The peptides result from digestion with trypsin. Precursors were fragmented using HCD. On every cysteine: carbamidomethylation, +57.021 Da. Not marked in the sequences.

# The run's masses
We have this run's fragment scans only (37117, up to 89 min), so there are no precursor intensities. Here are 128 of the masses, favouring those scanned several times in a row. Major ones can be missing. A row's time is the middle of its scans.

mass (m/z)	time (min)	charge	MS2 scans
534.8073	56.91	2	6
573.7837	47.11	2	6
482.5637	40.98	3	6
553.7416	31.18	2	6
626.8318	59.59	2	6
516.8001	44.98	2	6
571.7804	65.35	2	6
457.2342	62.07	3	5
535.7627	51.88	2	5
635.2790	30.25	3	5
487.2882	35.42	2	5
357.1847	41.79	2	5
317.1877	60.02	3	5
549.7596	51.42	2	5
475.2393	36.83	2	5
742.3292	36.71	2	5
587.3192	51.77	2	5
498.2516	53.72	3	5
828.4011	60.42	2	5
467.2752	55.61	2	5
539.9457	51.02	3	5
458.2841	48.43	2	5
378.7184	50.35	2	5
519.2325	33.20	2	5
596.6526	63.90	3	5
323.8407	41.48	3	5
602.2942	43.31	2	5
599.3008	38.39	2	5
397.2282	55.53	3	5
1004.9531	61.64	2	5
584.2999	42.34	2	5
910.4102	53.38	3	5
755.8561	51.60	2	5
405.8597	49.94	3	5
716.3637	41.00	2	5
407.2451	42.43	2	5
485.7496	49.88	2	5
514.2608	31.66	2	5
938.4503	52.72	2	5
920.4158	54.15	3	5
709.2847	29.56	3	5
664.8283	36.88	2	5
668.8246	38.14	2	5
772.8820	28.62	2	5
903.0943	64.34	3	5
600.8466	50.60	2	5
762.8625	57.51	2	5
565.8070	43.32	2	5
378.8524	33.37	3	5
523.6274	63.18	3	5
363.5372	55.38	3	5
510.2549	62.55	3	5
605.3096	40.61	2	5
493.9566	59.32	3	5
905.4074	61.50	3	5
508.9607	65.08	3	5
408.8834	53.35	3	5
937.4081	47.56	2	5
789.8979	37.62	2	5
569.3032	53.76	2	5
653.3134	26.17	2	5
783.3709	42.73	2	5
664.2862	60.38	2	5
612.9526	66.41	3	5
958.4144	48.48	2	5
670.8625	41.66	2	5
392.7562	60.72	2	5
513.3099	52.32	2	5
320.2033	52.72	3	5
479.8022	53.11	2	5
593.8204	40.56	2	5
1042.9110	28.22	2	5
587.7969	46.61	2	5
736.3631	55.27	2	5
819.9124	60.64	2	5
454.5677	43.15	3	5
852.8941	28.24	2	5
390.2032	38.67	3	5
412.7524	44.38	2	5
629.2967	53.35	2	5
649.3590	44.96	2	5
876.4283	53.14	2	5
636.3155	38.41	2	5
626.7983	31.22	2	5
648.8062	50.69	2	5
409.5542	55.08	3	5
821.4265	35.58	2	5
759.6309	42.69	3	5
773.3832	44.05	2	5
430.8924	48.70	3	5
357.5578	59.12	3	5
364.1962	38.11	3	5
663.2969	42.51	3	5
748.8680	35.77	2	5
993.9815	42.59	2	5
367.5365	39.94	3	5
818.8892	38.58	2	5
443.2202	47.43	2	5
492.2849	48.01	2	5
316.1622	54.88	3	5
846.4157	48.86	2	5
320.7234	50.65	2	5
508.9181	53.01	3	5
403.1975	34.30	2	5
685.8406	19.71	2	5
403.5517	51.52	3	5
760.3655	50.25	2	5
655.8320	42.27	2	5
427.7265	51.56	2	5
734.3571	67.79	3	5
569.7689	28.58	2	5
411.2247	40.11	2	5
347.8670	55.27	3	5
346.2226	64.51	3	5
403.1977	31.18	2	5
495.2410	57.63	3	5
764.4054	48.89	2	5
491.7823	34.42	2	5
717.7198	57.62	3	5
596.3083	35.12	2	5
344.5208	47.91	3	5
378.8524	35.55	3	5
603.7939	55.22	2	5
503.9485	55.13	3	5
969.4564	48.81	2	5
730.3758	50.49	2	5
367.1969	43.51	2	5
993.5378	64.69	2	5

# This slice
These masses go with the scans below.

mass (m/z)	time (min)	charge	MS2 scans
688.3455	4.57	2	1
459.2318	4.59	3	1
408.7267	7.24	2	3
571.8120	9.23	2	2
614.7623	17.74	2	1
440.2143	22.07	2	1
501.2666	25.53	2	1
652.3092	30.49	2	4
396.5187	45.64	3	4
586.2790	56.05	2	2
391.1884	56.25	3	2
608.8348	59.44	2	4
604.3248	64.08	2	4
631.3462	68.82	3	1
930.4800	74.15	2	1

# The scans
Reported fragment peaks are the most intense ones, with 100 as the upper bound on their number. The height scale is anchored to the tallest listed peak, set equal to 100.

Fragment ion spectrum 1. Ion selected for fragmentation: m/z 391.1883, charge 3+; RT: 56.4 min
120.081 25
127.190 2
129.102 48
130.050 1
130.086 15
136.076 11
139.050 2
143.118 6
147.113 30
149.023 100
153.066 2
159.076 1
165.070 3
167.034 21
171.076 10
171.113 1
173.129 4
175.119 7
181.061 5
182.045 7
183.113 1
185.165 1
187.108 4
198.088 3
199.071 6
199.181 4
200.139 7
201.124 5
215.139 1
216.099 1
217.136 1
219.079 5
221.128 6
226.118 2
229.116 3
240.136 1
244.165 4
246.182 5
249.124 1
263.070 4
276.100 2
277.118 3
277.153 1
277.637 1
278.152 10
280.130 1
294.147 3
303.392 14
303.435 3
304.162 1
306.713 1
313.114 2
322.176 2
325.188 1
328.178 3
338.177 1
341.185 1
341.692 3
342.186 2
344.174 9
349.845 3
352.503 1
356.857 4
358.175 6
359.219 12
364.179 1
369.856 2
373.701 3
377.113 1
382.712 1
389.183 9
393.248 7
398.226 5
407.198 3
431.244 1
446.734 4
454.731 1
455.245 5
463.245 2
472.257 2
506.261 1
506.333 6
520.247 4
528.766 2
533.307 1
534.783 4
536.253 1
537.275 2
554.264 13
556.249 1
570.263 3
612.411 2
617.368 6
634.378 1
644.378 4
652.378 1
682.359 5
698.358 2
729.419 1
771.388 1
Peptide call: DM(+15.99)NLKFEMK 0.99
Ion assignments:
129.102	y1-H2O
147.113	y1
120.081	immonium F
130.086	y1-NH3
554.264	y4
278.152	y2
389.183	y3-H2O
199.071	b2-CH4SO
398.226	y6(2+)
455.245	y7(2+)
682.359	y5
520.247	y8-NH3(2+)
263.070	b2
446.734	y7-NH3(2+)
407.198	y3
528.766	y8(2+)
313.114	b3-CH4SO
369.856	precursor-CH4SO(3+)
377.113	b3
277.637	y4(2+)
536.253	y4-H2O

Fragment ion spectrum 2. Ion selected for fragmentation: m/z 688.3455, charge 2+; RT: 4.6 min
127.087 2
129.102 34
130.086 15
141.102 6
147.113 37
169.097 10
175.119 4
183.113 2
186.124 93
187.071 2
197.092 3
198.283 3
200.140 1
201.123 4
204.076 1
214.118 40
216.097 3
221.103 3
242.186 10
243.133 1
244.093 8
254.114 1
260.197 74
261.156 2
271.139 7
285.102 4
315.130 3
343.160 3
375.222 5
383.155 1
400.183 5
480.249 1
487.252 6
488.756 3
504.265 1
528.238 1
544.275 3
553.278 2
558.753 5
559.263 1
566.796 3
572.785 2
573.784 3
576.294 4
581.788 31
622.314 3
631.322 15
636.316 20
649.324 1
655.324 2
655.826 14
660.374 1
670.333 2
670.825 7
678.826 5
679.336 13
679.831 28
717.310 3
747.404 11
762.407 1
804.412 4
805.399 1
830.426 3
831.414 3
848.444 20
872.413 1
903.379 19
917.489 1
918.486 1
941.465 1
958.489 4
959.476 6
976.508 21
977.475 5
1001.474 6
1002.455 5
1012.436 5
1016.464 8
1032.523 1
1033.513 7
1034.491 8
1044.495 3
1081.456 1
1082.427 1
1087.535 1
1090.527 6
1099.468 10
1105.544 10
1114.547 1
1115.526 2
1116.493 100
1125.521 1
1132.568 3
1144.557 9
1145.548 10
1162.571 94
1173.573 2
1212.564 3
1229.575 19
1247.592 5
Peptide call: NVGEQTSREDLK 0.99
Ion assignments:
1116.493	b10
1162.571	y10
186.124	a2
260.197	y2
214.118	b2
147.113	y1
129.102	y1-H2O
581.788	y10(2+)
679.831	precursor-NH3(2+)
976.508	y8
848.444	y7
1229.575	b11
631.322	y11(2+)
130.086	y1-NH3
679.336	precursor-H2O(2+)
747.404	y6
1099.468	b10-NH3
242.186	y2-H2O
1145.548	y10-NH3
1105.544	y9
1144.557	y10-H2O
271.139	b3
959.476	y8-NH3
1001.474	b9
375.222	y3
400.183	b4
558.753	b10(2+)
958.489	y8-H2O
830.426	y7-H2O
544.275	y9-H2O(2+)
1212.564	b11-NH3
622.314	y11-H2O(2+)
831.414	y7-NH3
315.130	GEQ internal
197.092	b2-NH3
488.756	y8(2+)
187.071	GE internal
553.278	y9(2+)
572.785	y10-H2O(2+)
872.413	b8
1087.535	y9-H2O
504.265	y4
254.114	b3-NH3
383.155	b4-NH3
480.249	y8-NH3(2+)
660.374	y5
528.238	b5

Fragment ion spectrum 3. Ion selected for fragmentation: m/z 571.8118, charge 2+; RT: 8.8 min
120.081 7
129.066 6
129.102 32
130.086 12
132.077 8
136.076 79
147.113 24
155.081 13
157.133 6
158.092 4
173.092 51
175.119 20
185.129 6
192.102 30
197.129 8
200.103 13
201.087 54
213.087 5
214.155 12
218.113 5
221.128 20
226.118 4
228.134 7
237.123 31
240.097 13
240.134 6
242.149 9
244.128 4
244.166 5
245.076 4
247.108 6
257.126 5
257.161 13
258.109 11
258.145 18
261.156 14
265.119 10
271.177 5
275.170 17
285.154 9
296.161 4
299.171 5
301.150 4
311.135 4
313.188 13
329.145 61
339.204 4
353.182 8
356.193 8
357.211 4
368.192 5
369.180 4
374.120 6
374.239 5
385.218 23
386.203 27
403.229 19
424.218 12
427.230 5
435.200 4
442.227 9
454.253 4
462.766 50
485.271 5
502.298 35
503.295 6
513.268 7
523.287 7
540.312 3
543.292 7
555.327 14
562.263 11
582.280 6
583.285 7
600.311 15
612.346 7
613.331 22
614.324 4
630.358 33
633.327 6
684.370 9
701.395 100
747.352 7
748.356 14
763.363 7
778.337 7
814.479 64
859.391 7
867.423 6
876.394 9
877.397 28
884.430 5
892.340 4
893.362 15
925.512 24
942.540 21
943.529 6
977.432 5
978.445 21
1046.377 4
Peptide call: AEQLAQVQQK 0.99
Ion assignments:
701.395	y6
814.479	y7
329.145	b3
201.087	b2
173.092	a2
502.298	y4
630.358	y5
129.102	y1-H2O
386.203	y3-NH3
925.512	y8-NH3
147.113	y1
385.218	y3-H2O
613.331	y5-NH3
942.540	y8
403.229	y3
258.145	y2-NH3
275.170	y2
257.161	y2-H2O
200.103	AQ internal
313.188	QLA internal
240.097	EQ-H2O internal
214.155	QL-CO internal
424.218	b4-H2O
130.086	y1-NH3
258.109	EQ internal
442.227	b4
684.370	y6-NH3
242.149	QL internal
356.193	QVQ internal
228.134	QV internal
513.268	b5
185.129	LA internal
157.133	LA-CO internal
299.171	AQV internal
485.271	y4-NH3
257.126	QQ internal
427.230	AQVQ internal
311.135	b3-H2O
301.150	a3

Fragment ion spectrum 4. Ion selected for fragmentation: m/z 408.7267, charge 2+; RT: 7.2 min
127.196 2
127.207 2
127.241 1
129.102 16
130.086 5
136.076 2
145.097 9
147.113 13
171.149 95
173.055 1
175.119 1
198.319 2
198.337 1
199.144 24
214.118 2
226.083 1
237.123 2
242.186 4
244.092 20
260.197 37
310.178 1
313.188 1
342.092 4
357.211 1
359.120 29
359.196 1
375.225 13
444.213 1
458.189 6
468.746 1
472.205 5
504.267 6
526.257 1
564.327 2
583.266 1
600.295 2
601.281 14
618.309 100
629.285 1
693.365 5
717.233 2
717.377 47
Peptide call: VVNEDLK 0.99
Ion assignments:
618.309	y5
171.149	a2
717.377	y6
260.197	y2
359.120	NED internal
199.144	b2
244.092	NE internal
129.102	y1-H2O
601.281	y5-NH3
375.225	y3
147.113	y1
504.267	y4
458.189	VNED internal
130.086	y1-NH3
472.205	NEDL internal
242.186	y2-H2O
214.118	VN internal
600.295	y5-H2O
313.188	b3
359.196	y6(2+)
357.211	y3-H2O
226.083	NE-H2O internal

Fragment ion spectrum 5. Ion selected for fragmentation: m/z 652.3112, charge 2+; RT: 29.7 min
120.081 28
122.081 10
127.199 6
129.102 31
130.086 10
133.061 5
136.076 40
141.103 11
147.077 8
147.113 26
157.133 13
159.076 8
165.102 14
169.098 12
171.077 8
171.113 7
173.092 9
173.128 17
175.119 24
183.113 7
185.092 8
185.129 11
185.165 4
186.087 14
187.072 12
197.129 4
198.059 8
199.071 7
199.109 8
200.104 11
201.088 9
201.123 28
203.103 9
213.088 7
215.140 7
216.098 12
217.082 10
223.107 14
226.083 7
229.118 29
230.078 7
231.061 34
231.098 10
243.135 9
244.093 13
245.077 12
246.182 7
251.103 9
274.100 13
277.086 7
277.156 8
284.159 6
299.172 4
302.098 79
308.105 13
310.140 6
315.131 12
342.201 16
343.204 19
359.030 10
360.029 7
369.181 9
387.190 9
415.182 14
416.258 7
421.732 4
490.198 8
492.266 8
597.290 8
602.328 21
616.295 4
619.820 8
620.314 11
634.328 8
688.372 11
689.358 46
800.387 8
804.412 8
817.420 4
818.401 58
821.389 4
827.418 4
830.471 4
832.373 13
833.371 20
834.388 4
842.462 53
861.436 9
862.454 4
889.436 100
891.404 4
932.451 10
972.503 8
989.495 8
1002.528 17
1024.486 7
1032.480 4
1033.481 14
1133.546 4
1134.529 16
Peptide call: DDALAESGELQR 0.99
Ion assignments:
889.436	y8
302.098	b3
818.401	y7
689.358	y6
231.061	b2
175.119	y1
602.328	y5
1002.528	y9
415.182	b4
274.100	a3
387.190	a4
800.387	y7-H2O
416.258	y3

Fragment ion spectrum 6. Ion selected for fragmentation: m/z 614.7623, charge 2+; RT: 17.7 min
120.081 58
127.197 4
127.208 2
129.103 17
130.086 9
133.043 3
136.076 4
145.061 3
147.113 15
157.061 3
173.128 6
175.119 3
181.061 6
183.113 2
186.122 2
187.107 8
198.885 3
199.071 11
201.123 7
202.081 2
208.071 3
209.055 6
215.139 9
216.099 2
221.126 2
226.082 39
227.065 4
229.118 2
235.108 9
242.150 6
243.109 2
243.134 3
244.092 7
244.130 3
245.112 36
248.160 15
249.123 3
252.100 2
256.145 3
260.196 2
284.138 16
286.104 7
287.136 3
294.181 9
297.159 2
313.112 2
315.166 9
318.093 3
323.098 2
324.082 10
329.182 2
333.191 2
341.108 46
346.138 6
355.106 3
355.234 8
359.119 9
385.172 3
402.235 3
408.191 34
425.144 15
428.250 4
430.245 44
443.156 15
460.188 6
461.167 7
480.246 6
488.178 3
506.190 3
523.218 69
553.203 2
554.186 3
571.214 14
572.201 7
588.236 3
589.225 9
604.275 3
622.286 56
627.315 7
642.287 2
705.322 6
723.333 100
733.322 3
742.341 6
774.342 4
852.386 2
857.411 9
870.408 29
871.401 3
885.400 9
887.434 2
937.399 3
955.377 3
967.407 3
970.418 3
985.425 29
Peptide call: ENDFTVDCTK 0.99
Ion assignments:
723.333	y6
523.218	y4
120.081	immonium F
622.286	y5
341.108	b3-H2O
226.082	b2-H2O
408.191	y3
985.425	y8
870.408	y7
129.103	y1-H2O
147.113	y1
248.160	y2
589.225	b5-H2O
130.086	y1-NH3
359.119	b3
201.123	TV internal
244.092	b2
173.128	TV-CO internal
705.322	y6-H2O
227.065	b2-NH3
133.043	immonium C(cam)
506.190	b4
488.178	b4-H2O
249.123	FT internal
604.275	y5-H2O
852.386	y7-H2O
216.099	a2
183.113	TV-H2O internal
221.126	FT-CO internal

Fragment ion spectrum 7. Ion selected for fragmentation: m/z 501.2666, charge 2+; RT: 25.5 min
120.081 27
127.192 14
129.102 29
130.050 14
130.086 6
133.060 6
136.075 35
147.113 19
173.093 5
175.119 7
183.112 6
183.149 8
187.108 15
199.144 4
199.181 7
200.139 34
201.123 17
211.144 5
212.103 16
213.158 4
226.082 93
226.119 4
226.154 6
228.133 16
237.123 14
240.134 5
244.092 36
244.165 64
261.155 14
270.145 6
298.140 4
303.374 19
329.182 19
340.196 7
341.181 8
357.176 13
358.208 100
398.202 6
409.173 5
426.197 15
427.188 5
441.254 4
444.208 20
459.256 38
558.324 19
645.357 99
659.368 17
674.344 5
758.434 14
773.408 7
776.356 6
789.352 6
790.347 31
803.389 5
Peptide call: (+42.01)-SNLSVTPNK 0.99
Ion assignments:
358.208	y3
645.357	y6
226.082	b2-H2O
459.256	y4
244.092	b2
200.139	NL-CO internal
129.102	y1-H2O
444.208	b4
329.182	a3
147.113	y1
558.324	y5
201.123	LS internal
212.103	PN internal
228.133	NL internal
187.108	SV internal
426.197	b4-H2O
758.434	y7
261.155	y2
130.050	b1
357.176	b3
341.181	y3-NH3
340.196	y3-H2O
183.112	LS-H2O internal
130.086	y1-NH3

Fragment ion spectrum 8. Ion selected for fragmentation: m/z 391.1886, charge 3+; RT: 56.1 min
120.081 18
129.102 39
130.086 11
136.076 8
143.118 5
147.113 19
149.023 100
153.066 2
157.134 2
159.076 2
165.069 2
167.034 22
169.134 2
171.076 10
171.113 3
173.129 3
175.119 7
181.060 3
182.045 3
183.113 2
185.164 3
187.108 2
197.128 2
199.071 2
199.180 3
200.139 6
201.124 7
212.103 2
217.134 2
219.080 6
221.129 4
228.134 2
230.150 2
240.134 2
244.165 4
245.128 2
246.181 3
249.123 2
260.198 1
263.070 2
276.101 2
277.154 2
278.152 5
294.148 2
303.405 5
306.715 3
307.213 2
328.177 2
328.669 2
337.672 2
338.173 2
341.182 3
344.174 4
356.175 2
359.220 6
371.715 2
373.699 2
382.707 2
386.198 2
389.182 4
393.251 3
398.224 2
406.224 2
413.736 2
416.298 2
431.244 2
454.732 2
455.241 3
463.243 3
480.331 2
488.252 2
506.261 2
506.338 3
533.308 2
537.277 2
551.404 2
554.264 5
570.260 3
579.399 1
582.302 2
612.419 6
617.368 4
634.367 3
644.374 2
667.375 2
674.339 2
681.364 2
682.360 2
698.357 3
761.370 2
The same precursor as scan 1 and at about the same time. Recurring here: that scan's b2, y1, y2, y4, y5, y6(2+) and y7(2+).
Peptide call: DM(+15.99)NLKFEMK 0.98
Ion assignments:
129.102	y1-H2O
147.113	y1
120.081	immonium F
130.086	y1-NH3
554.264	y4
278.152	y2
389.182	y3-H2O
455.241	y7(2+)
199.071	b2-CH4SO
682.360	y5
398.224	y6(2+)
263.070	b2

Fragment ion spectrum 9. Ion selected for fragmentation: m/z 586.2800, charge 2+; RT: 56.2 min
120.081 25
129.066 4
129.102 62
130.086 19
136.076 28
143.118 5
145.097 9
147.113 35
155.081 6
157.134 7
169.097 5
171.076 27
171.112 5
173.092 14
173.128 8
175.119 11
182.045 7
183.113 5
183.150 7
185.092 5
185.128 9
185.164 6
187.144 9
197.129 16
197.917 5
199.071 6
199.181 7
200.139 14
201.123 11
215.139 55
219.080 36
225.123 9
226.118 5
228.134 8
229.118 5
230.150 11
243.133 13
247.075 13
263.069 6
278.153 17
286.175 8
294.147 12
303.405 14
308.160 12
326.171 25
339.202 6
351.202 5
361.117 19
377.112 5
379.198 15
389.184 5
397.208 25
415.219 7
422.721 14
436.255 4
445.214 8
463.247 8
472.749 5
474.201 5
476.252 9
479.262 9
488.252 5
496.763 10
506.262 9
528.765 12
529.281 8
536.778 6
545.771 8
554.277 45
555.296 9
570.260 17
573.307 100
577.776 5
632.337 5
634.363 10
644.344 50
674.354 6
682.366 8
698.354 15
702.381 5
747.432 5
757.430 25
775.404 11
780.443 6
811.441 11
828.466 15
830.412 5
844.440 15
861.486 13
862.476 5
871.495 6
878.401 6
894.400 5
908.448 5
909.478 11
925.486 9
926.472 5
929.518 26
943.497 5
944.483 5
Peptide call: DMNLKFEM(+15.99)K 0.99
Ion assignments:
129.102	y1-H2O
554.277	precursor-CH4SO(2+)
219.080	a2
147.113	y1
120.081	immonium F
130.086	y1-NH3
361.117	b3
570.260	y4
698.354	y5
247.075	b2
861.486	y7-CH4SO
528.765	y8(2+)
294.147	y2
811.441	y6
230.150	y2-CH4SO
496.763	y8-CH4SO(2+)
925.486	y7
506.262	y4-CH4SO
463.247	y7(2+)
878.401	b7
908.448	y7-NH3
474.201	b4
Likely co-fragmented peptide: EITALAPPTMK [z=2] - b2 243.133, y2 278.153, y3 379.198, b4 415.219, y4 476.252, y5 573.307, y6 644.344, y7 757.430, y8 828.466, y9 929.518

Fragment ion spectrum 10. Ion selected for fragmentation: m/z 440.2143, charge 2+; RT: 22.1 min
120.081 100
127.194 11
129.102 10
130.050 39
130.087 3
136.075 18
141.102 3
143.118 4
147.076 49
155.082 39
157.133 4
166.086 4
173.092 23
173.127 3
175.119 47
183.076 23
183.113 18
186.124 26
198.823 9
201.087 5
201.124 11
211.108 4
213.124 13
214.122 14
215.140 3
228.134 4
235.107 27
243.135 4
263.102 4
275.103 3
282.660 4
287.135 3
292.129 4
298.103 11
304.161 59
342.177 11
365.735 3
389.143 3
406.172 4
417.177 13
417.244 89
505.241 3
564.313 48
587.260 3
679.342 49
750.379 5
Peptide call: EADFLER 0.99
Ion assignments:
120.081	immonium F
417.244	y3
304.161	y2
679.342	y5
564.313	y4
175.119	y1
235.107	DF-CO internal
183.076	b2-H2O
173.092	a2
298.103	b3-H2O
201.087	b2
750.379	y6
263.102	DF internal
243.135	LE internal
282.660	y4(2+)
215.140	LE-CO internal
287.135	y2-NH3

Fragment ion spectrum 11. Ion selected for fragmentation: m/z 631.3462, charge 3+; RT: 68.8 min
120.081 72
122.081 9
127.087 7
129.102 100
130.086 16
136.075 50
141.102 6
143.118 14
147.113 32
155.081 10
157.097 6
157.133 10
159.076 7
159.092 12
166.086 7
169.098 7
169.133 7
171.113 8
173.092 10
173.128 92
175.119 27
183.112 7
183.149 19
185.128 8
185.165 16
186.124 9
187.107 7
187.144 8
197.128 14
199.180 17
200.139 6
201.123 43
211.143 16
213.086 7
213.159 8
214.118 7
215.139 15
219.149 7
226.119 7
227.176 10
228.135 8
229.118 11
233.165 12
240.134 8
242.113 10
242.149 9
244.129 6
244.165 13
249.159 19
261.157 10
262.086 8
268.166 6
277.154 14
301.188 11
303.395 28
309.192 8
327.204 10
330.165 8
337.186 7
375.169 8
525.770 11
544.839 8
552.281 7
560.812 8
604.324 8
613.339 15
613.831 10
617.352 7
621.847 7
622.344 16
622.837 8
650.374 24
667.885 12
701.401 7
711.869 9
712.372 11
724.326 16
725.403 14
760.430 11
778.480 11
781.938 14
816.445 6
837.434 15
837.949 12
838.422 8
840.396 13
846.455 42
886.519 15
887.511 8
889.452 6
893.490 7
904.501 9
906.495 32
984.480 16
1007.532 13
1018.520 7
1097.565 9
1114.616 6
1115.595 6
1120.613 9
Peptide call: TVELDTLLNDKPIQHR 0.99
Ion assignments:
173.128	a2
201.123	b2
846.455	y14(2+)
175.119	y1
650.374	y5
725.403	y12(2+)
781.938	y13(2+)
1007.532	y8
667.885	y11(2+)
837.949	y14-NH3(2+)
778.480	y6
1120.613	y9
330.165	b3
560.812	y9(2+)
183.112	b2-H2O
617.352	y10(2+)
893.490	y7

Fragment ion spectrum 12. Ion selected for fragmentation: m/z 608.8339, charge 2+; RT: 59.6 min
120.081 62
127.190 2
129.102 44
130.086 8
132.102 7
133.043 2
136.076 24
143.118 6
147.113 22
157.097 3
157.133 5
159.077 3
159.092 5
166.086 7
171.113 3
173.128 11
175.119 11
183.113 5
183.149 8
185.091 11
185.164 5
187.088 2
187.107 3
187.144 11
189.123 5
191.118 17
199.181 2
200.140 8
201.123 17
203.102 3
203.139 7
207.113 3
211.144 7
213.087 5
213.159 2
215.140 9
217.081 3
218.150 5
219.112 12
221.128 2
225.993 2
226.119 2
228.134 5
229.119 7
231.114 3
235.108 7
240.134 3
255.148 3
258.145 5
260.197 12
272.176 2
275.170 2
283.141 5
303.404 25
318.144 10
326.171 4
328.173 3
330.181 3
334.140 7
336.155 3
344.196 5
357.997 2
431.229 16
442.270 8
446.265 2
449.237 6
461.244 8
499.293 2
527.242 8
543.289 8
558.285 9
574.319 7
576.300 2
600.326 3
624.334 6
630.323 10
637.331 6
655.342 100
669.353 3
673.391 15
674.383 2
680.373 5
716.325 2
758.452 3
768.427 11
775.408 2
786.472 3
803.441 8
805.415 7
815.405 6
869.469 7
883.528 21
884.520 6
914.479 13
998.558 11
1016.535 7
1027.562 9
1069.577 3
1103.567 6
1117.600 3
Peptide call: FADPIVQADIK 0.99
Ion assignments:
120.081	immonium F
129.102	y1-H2O
147.113	y1
883.528	y8
191.118	a2
673.391	y6
219.112	b2
260.197	y2
998.558	y9
442.270	y8(2+)
130.086	y1-NH3
574.319	y5
334.140	b3
624.334	PIVQAD internal
326.171	DPI internal
1069.577	y10
786.472	y7
600.326	precursor-NH3(2+)
446.265	y4

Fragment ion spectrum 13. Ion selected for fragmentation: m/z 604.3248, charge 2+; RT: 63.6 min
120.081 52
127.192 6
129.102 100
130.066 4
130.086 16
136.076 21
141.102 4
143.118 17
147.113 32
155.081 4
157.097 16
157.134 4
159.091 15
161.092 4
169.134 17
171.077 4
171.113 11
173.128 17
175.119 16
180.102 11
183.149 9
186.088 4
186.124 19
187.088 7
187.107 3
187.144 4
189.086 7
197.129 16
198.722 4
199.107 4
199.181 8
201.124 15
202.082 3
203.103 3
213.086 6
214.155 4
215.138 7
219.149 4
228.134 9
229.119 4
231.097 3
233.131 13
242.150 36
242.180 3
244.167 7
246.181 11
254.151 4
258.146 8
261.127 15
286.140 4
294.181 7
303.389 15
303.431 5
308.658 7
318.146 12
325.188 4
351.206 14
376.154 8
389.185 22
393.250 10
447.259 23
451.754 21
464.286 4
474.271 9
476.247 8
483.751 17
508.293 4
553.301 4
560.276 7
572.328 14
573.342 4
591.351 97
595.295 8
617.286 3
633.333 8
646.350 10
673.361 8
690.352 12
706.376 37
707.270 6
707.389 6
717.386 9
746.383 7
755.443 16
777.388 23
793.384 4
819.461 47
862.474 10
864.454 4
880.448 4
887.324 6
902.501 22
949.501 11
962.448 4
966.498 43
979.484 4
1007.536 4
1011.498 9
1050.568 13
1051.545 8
Peptide call: AGIM(+15.99)LDPTFVK 0.99
Ion assignments:
129.102	y1-H2O
591.351	y5
120.081	immonium F
819.461	y7
966.498	y8
706.376	y6
242.150	b3
147.113	y1
389.185	b4
902.501	y8-CH4SO
451.754	y8-CH4SO(2+)
483.751	y8(2+)
130.086	y1-NH3
572.328	precursor-CH4SO(2+)
318.146	GIM(+15.99) internal
246.181	y2
393.250	y3
376.154	M(+15.99)LD internal
325.188	b4-CH4SO
214.155	a3
553.301	b6-CH4SO
573.342	y5-H2O

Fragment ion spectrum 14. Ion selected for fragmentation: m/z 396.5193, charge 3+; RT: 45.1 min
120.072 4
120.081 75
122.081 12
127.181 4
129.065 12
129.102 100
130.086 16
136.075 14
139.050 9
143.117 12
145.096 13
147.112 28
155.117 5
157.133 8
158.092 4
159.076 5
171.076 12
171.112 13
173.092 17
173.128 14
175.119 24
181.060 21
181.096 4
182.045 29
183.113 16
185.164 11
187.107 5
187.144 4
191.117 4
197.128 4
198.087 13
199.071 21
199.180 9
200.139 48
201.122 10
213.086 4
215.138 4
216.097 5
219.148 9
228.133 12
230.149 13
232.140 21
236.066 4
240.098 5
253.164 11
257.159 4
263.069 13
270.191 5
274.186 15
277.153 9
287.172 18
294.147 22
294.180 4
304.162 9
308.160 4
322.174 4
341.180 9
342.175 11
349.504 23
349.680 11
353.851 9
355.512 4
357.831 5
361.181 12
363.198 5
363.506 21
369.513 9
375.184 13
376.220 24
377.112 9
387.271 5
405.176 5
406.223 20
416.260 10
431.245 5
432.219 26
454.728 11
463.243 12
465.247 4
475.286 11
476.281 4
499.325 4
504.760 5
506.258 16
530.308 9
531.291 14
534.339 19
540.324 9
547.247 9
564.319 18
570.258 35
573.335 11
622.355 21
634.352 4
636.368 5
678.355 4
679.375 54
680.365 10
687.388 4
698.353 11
Compared with scan 9, this peptide measures about 15.99 Da heavier. Shared peaks include that scan's y1, y2, y4, y5 and y7(2+). Shifted by that mass: scan 9's b2 to 263.069, b3 to 377.112.
Peptide call: DM(+15.99)NLKFEM(+15.99)K 0.99
Ion assignments:
129.102	y1-H2O
120.081	immonium F
570.258	y4
147.112	y1
294.147	y2
199.071	b2-CH4SO
406.223	y6(2+)
130.086	y1-NH3
506.258	y4-CH4SO
375.184	precursor-CH4SO(3+)
263.069	b2
230.149	y2-CH4SO
463.243	y7(2+)
454.728	y7-NH3(2+)
349.680	y5(2+)
698.353	y5
377.112	b3
405.176	y3-H2O
431.245	y7-CH4SO(2+)
634.352	y5-CH4SO

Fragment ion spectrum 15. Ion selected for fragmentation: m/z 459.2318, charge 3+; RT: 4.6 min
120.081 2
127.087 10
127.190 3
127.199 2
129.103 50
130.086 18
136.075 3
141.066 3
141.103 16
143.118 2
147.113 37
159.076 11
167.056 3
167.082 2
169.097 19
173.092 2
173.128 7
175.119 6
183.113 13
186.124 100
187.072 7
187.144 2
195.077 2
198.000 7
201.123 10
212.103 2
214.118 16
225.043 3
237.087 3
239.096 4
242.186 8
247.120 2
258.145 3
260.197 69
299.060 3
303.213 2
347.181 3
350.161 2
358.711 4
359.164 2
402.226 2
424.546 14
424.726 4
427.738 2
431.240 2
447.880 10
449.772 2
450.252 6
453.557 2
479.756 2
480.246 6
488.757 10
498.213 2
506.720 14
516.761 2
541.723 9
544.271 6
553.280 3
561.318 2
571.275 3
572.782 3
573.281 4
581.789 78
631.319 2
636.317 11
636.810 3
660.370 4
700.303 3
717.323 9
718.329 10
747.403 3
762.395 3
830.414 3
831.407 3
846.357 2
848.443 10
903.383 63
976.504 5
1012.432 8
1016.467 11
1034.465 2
Same neutral mass as scan 2, in a different charge state and at about the same time. Shared peaks include scan 2's y5, y6, y7, y8, y8(2+), y9(2+), y10(2+) and y11(2+).
Peptide call: NVGEQTSREDLK 0.99
Ion assignments:
186.124	a2
581.789	y10(2+)
260.197	y2
129.103	y1-H2O
147.113	y1
130.086	y1-NH3
214.118	b2
159.076	GE-CO internal
488.757	y8(2+)
848.443	y7
242.186	y2-H2O
187.072	GE internal
480.246	y8-NH3(2+)
544.271	y9-H2O(2+)
976.504	y8
424.726	y7(2+)
660.370	y5
573.281	y10-NH3(2+)
747.403	y6
831.407	y7-NH3
572.782	y10-H2O(2+)
553.280	y9(2+)
631.319	y11(2+)
453.557	precursor-NH3(3+)
479.756	y8-H2O(2+)

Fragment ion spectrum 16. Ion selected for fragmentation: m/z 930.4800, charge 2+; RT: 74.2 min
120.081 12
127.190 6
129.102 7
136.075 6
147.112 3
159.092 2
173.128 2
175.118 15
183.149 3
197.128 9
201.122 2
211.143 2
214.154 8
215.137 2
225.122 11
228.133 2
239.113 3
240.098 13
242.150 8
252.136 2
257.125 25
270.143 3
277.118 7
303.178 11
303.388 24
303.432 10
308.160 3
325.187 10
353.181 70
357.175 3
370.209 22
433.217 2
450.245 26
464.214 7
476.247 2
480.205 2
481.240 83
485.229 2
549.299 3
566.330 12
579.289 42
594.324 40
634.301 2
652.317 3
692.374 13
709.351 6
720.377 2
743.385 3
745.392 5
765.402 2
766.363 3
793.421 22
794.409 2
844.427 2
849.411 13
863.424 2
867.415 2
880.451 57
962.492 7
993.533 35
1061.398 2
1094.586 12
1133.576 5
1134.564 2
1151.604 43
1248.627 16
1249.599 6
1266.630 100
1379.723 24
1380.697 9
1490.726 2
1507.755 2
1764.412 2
Peptide call: (-17.03)-QLQQIDGTLSTIEFQR 0.99
Ion assignments:
1266.630	y11
481.240	b4
353.181	b3
880.451	y7
1151.604	y10
579.289	y4
594.324	b5
993.533	y8
450.245	y3
257.125	QQ internal
1379.723	y12
370.209	LQQ internal
793.421	y6
1248.627	y11-H2O
175.118	y1
692.374	y5
849.411	b8-H2O
120.081	immonium F
1094.586	y9
566.330	a5
303.178	y2
225.122	b2
325.187	a3
197.128	a2
214.154	LQ-CO internal
242.150	LQ internal
464.214	b4-NH3
962.492	b9-H2O
277.118	EF internal
709.351	b6
1249.599	y11-NH3
745.392	y13-H2O(2+)
357.175	QID internal
766.363	b7
867.415	b8
1507.755	y13
863.424	y7-NH3
433.217	y3-NH3
1134.564	y10-NH3
173.128	LS-CO internal
201.122	LS internal
215.137	TL internal

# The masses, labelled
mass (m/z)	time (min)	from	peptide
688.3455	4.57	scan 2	NVGEQTSREDLK
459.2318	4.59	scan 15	NVGEQTSREDLK
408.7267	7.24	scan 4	VVNEDLK
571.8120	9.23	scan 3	AEQLAQVQQK
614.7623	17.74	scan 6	ENDFTVDCTK
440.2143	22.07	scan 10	EADFLER
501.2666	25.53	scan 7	(+42.01)-SNLSVTPNK
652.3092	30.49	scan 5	DDALAESGELQR
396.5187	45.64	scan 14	DM(+15.99)NLKFEM(+15.99)K
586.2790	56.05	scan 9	DMNLKFEM(+15.99)K
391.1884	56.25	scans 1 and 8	DM(+15.99)NLKFEMK
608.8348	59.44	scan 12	FADPIVQADIK
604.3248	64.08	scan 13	AGIM(+15.99)LDPTFVK
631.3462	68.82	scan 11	TVELDTLLNDKPIQHR
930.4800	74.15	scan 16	(-17.03)-QLQQIDGTLSTIEFQR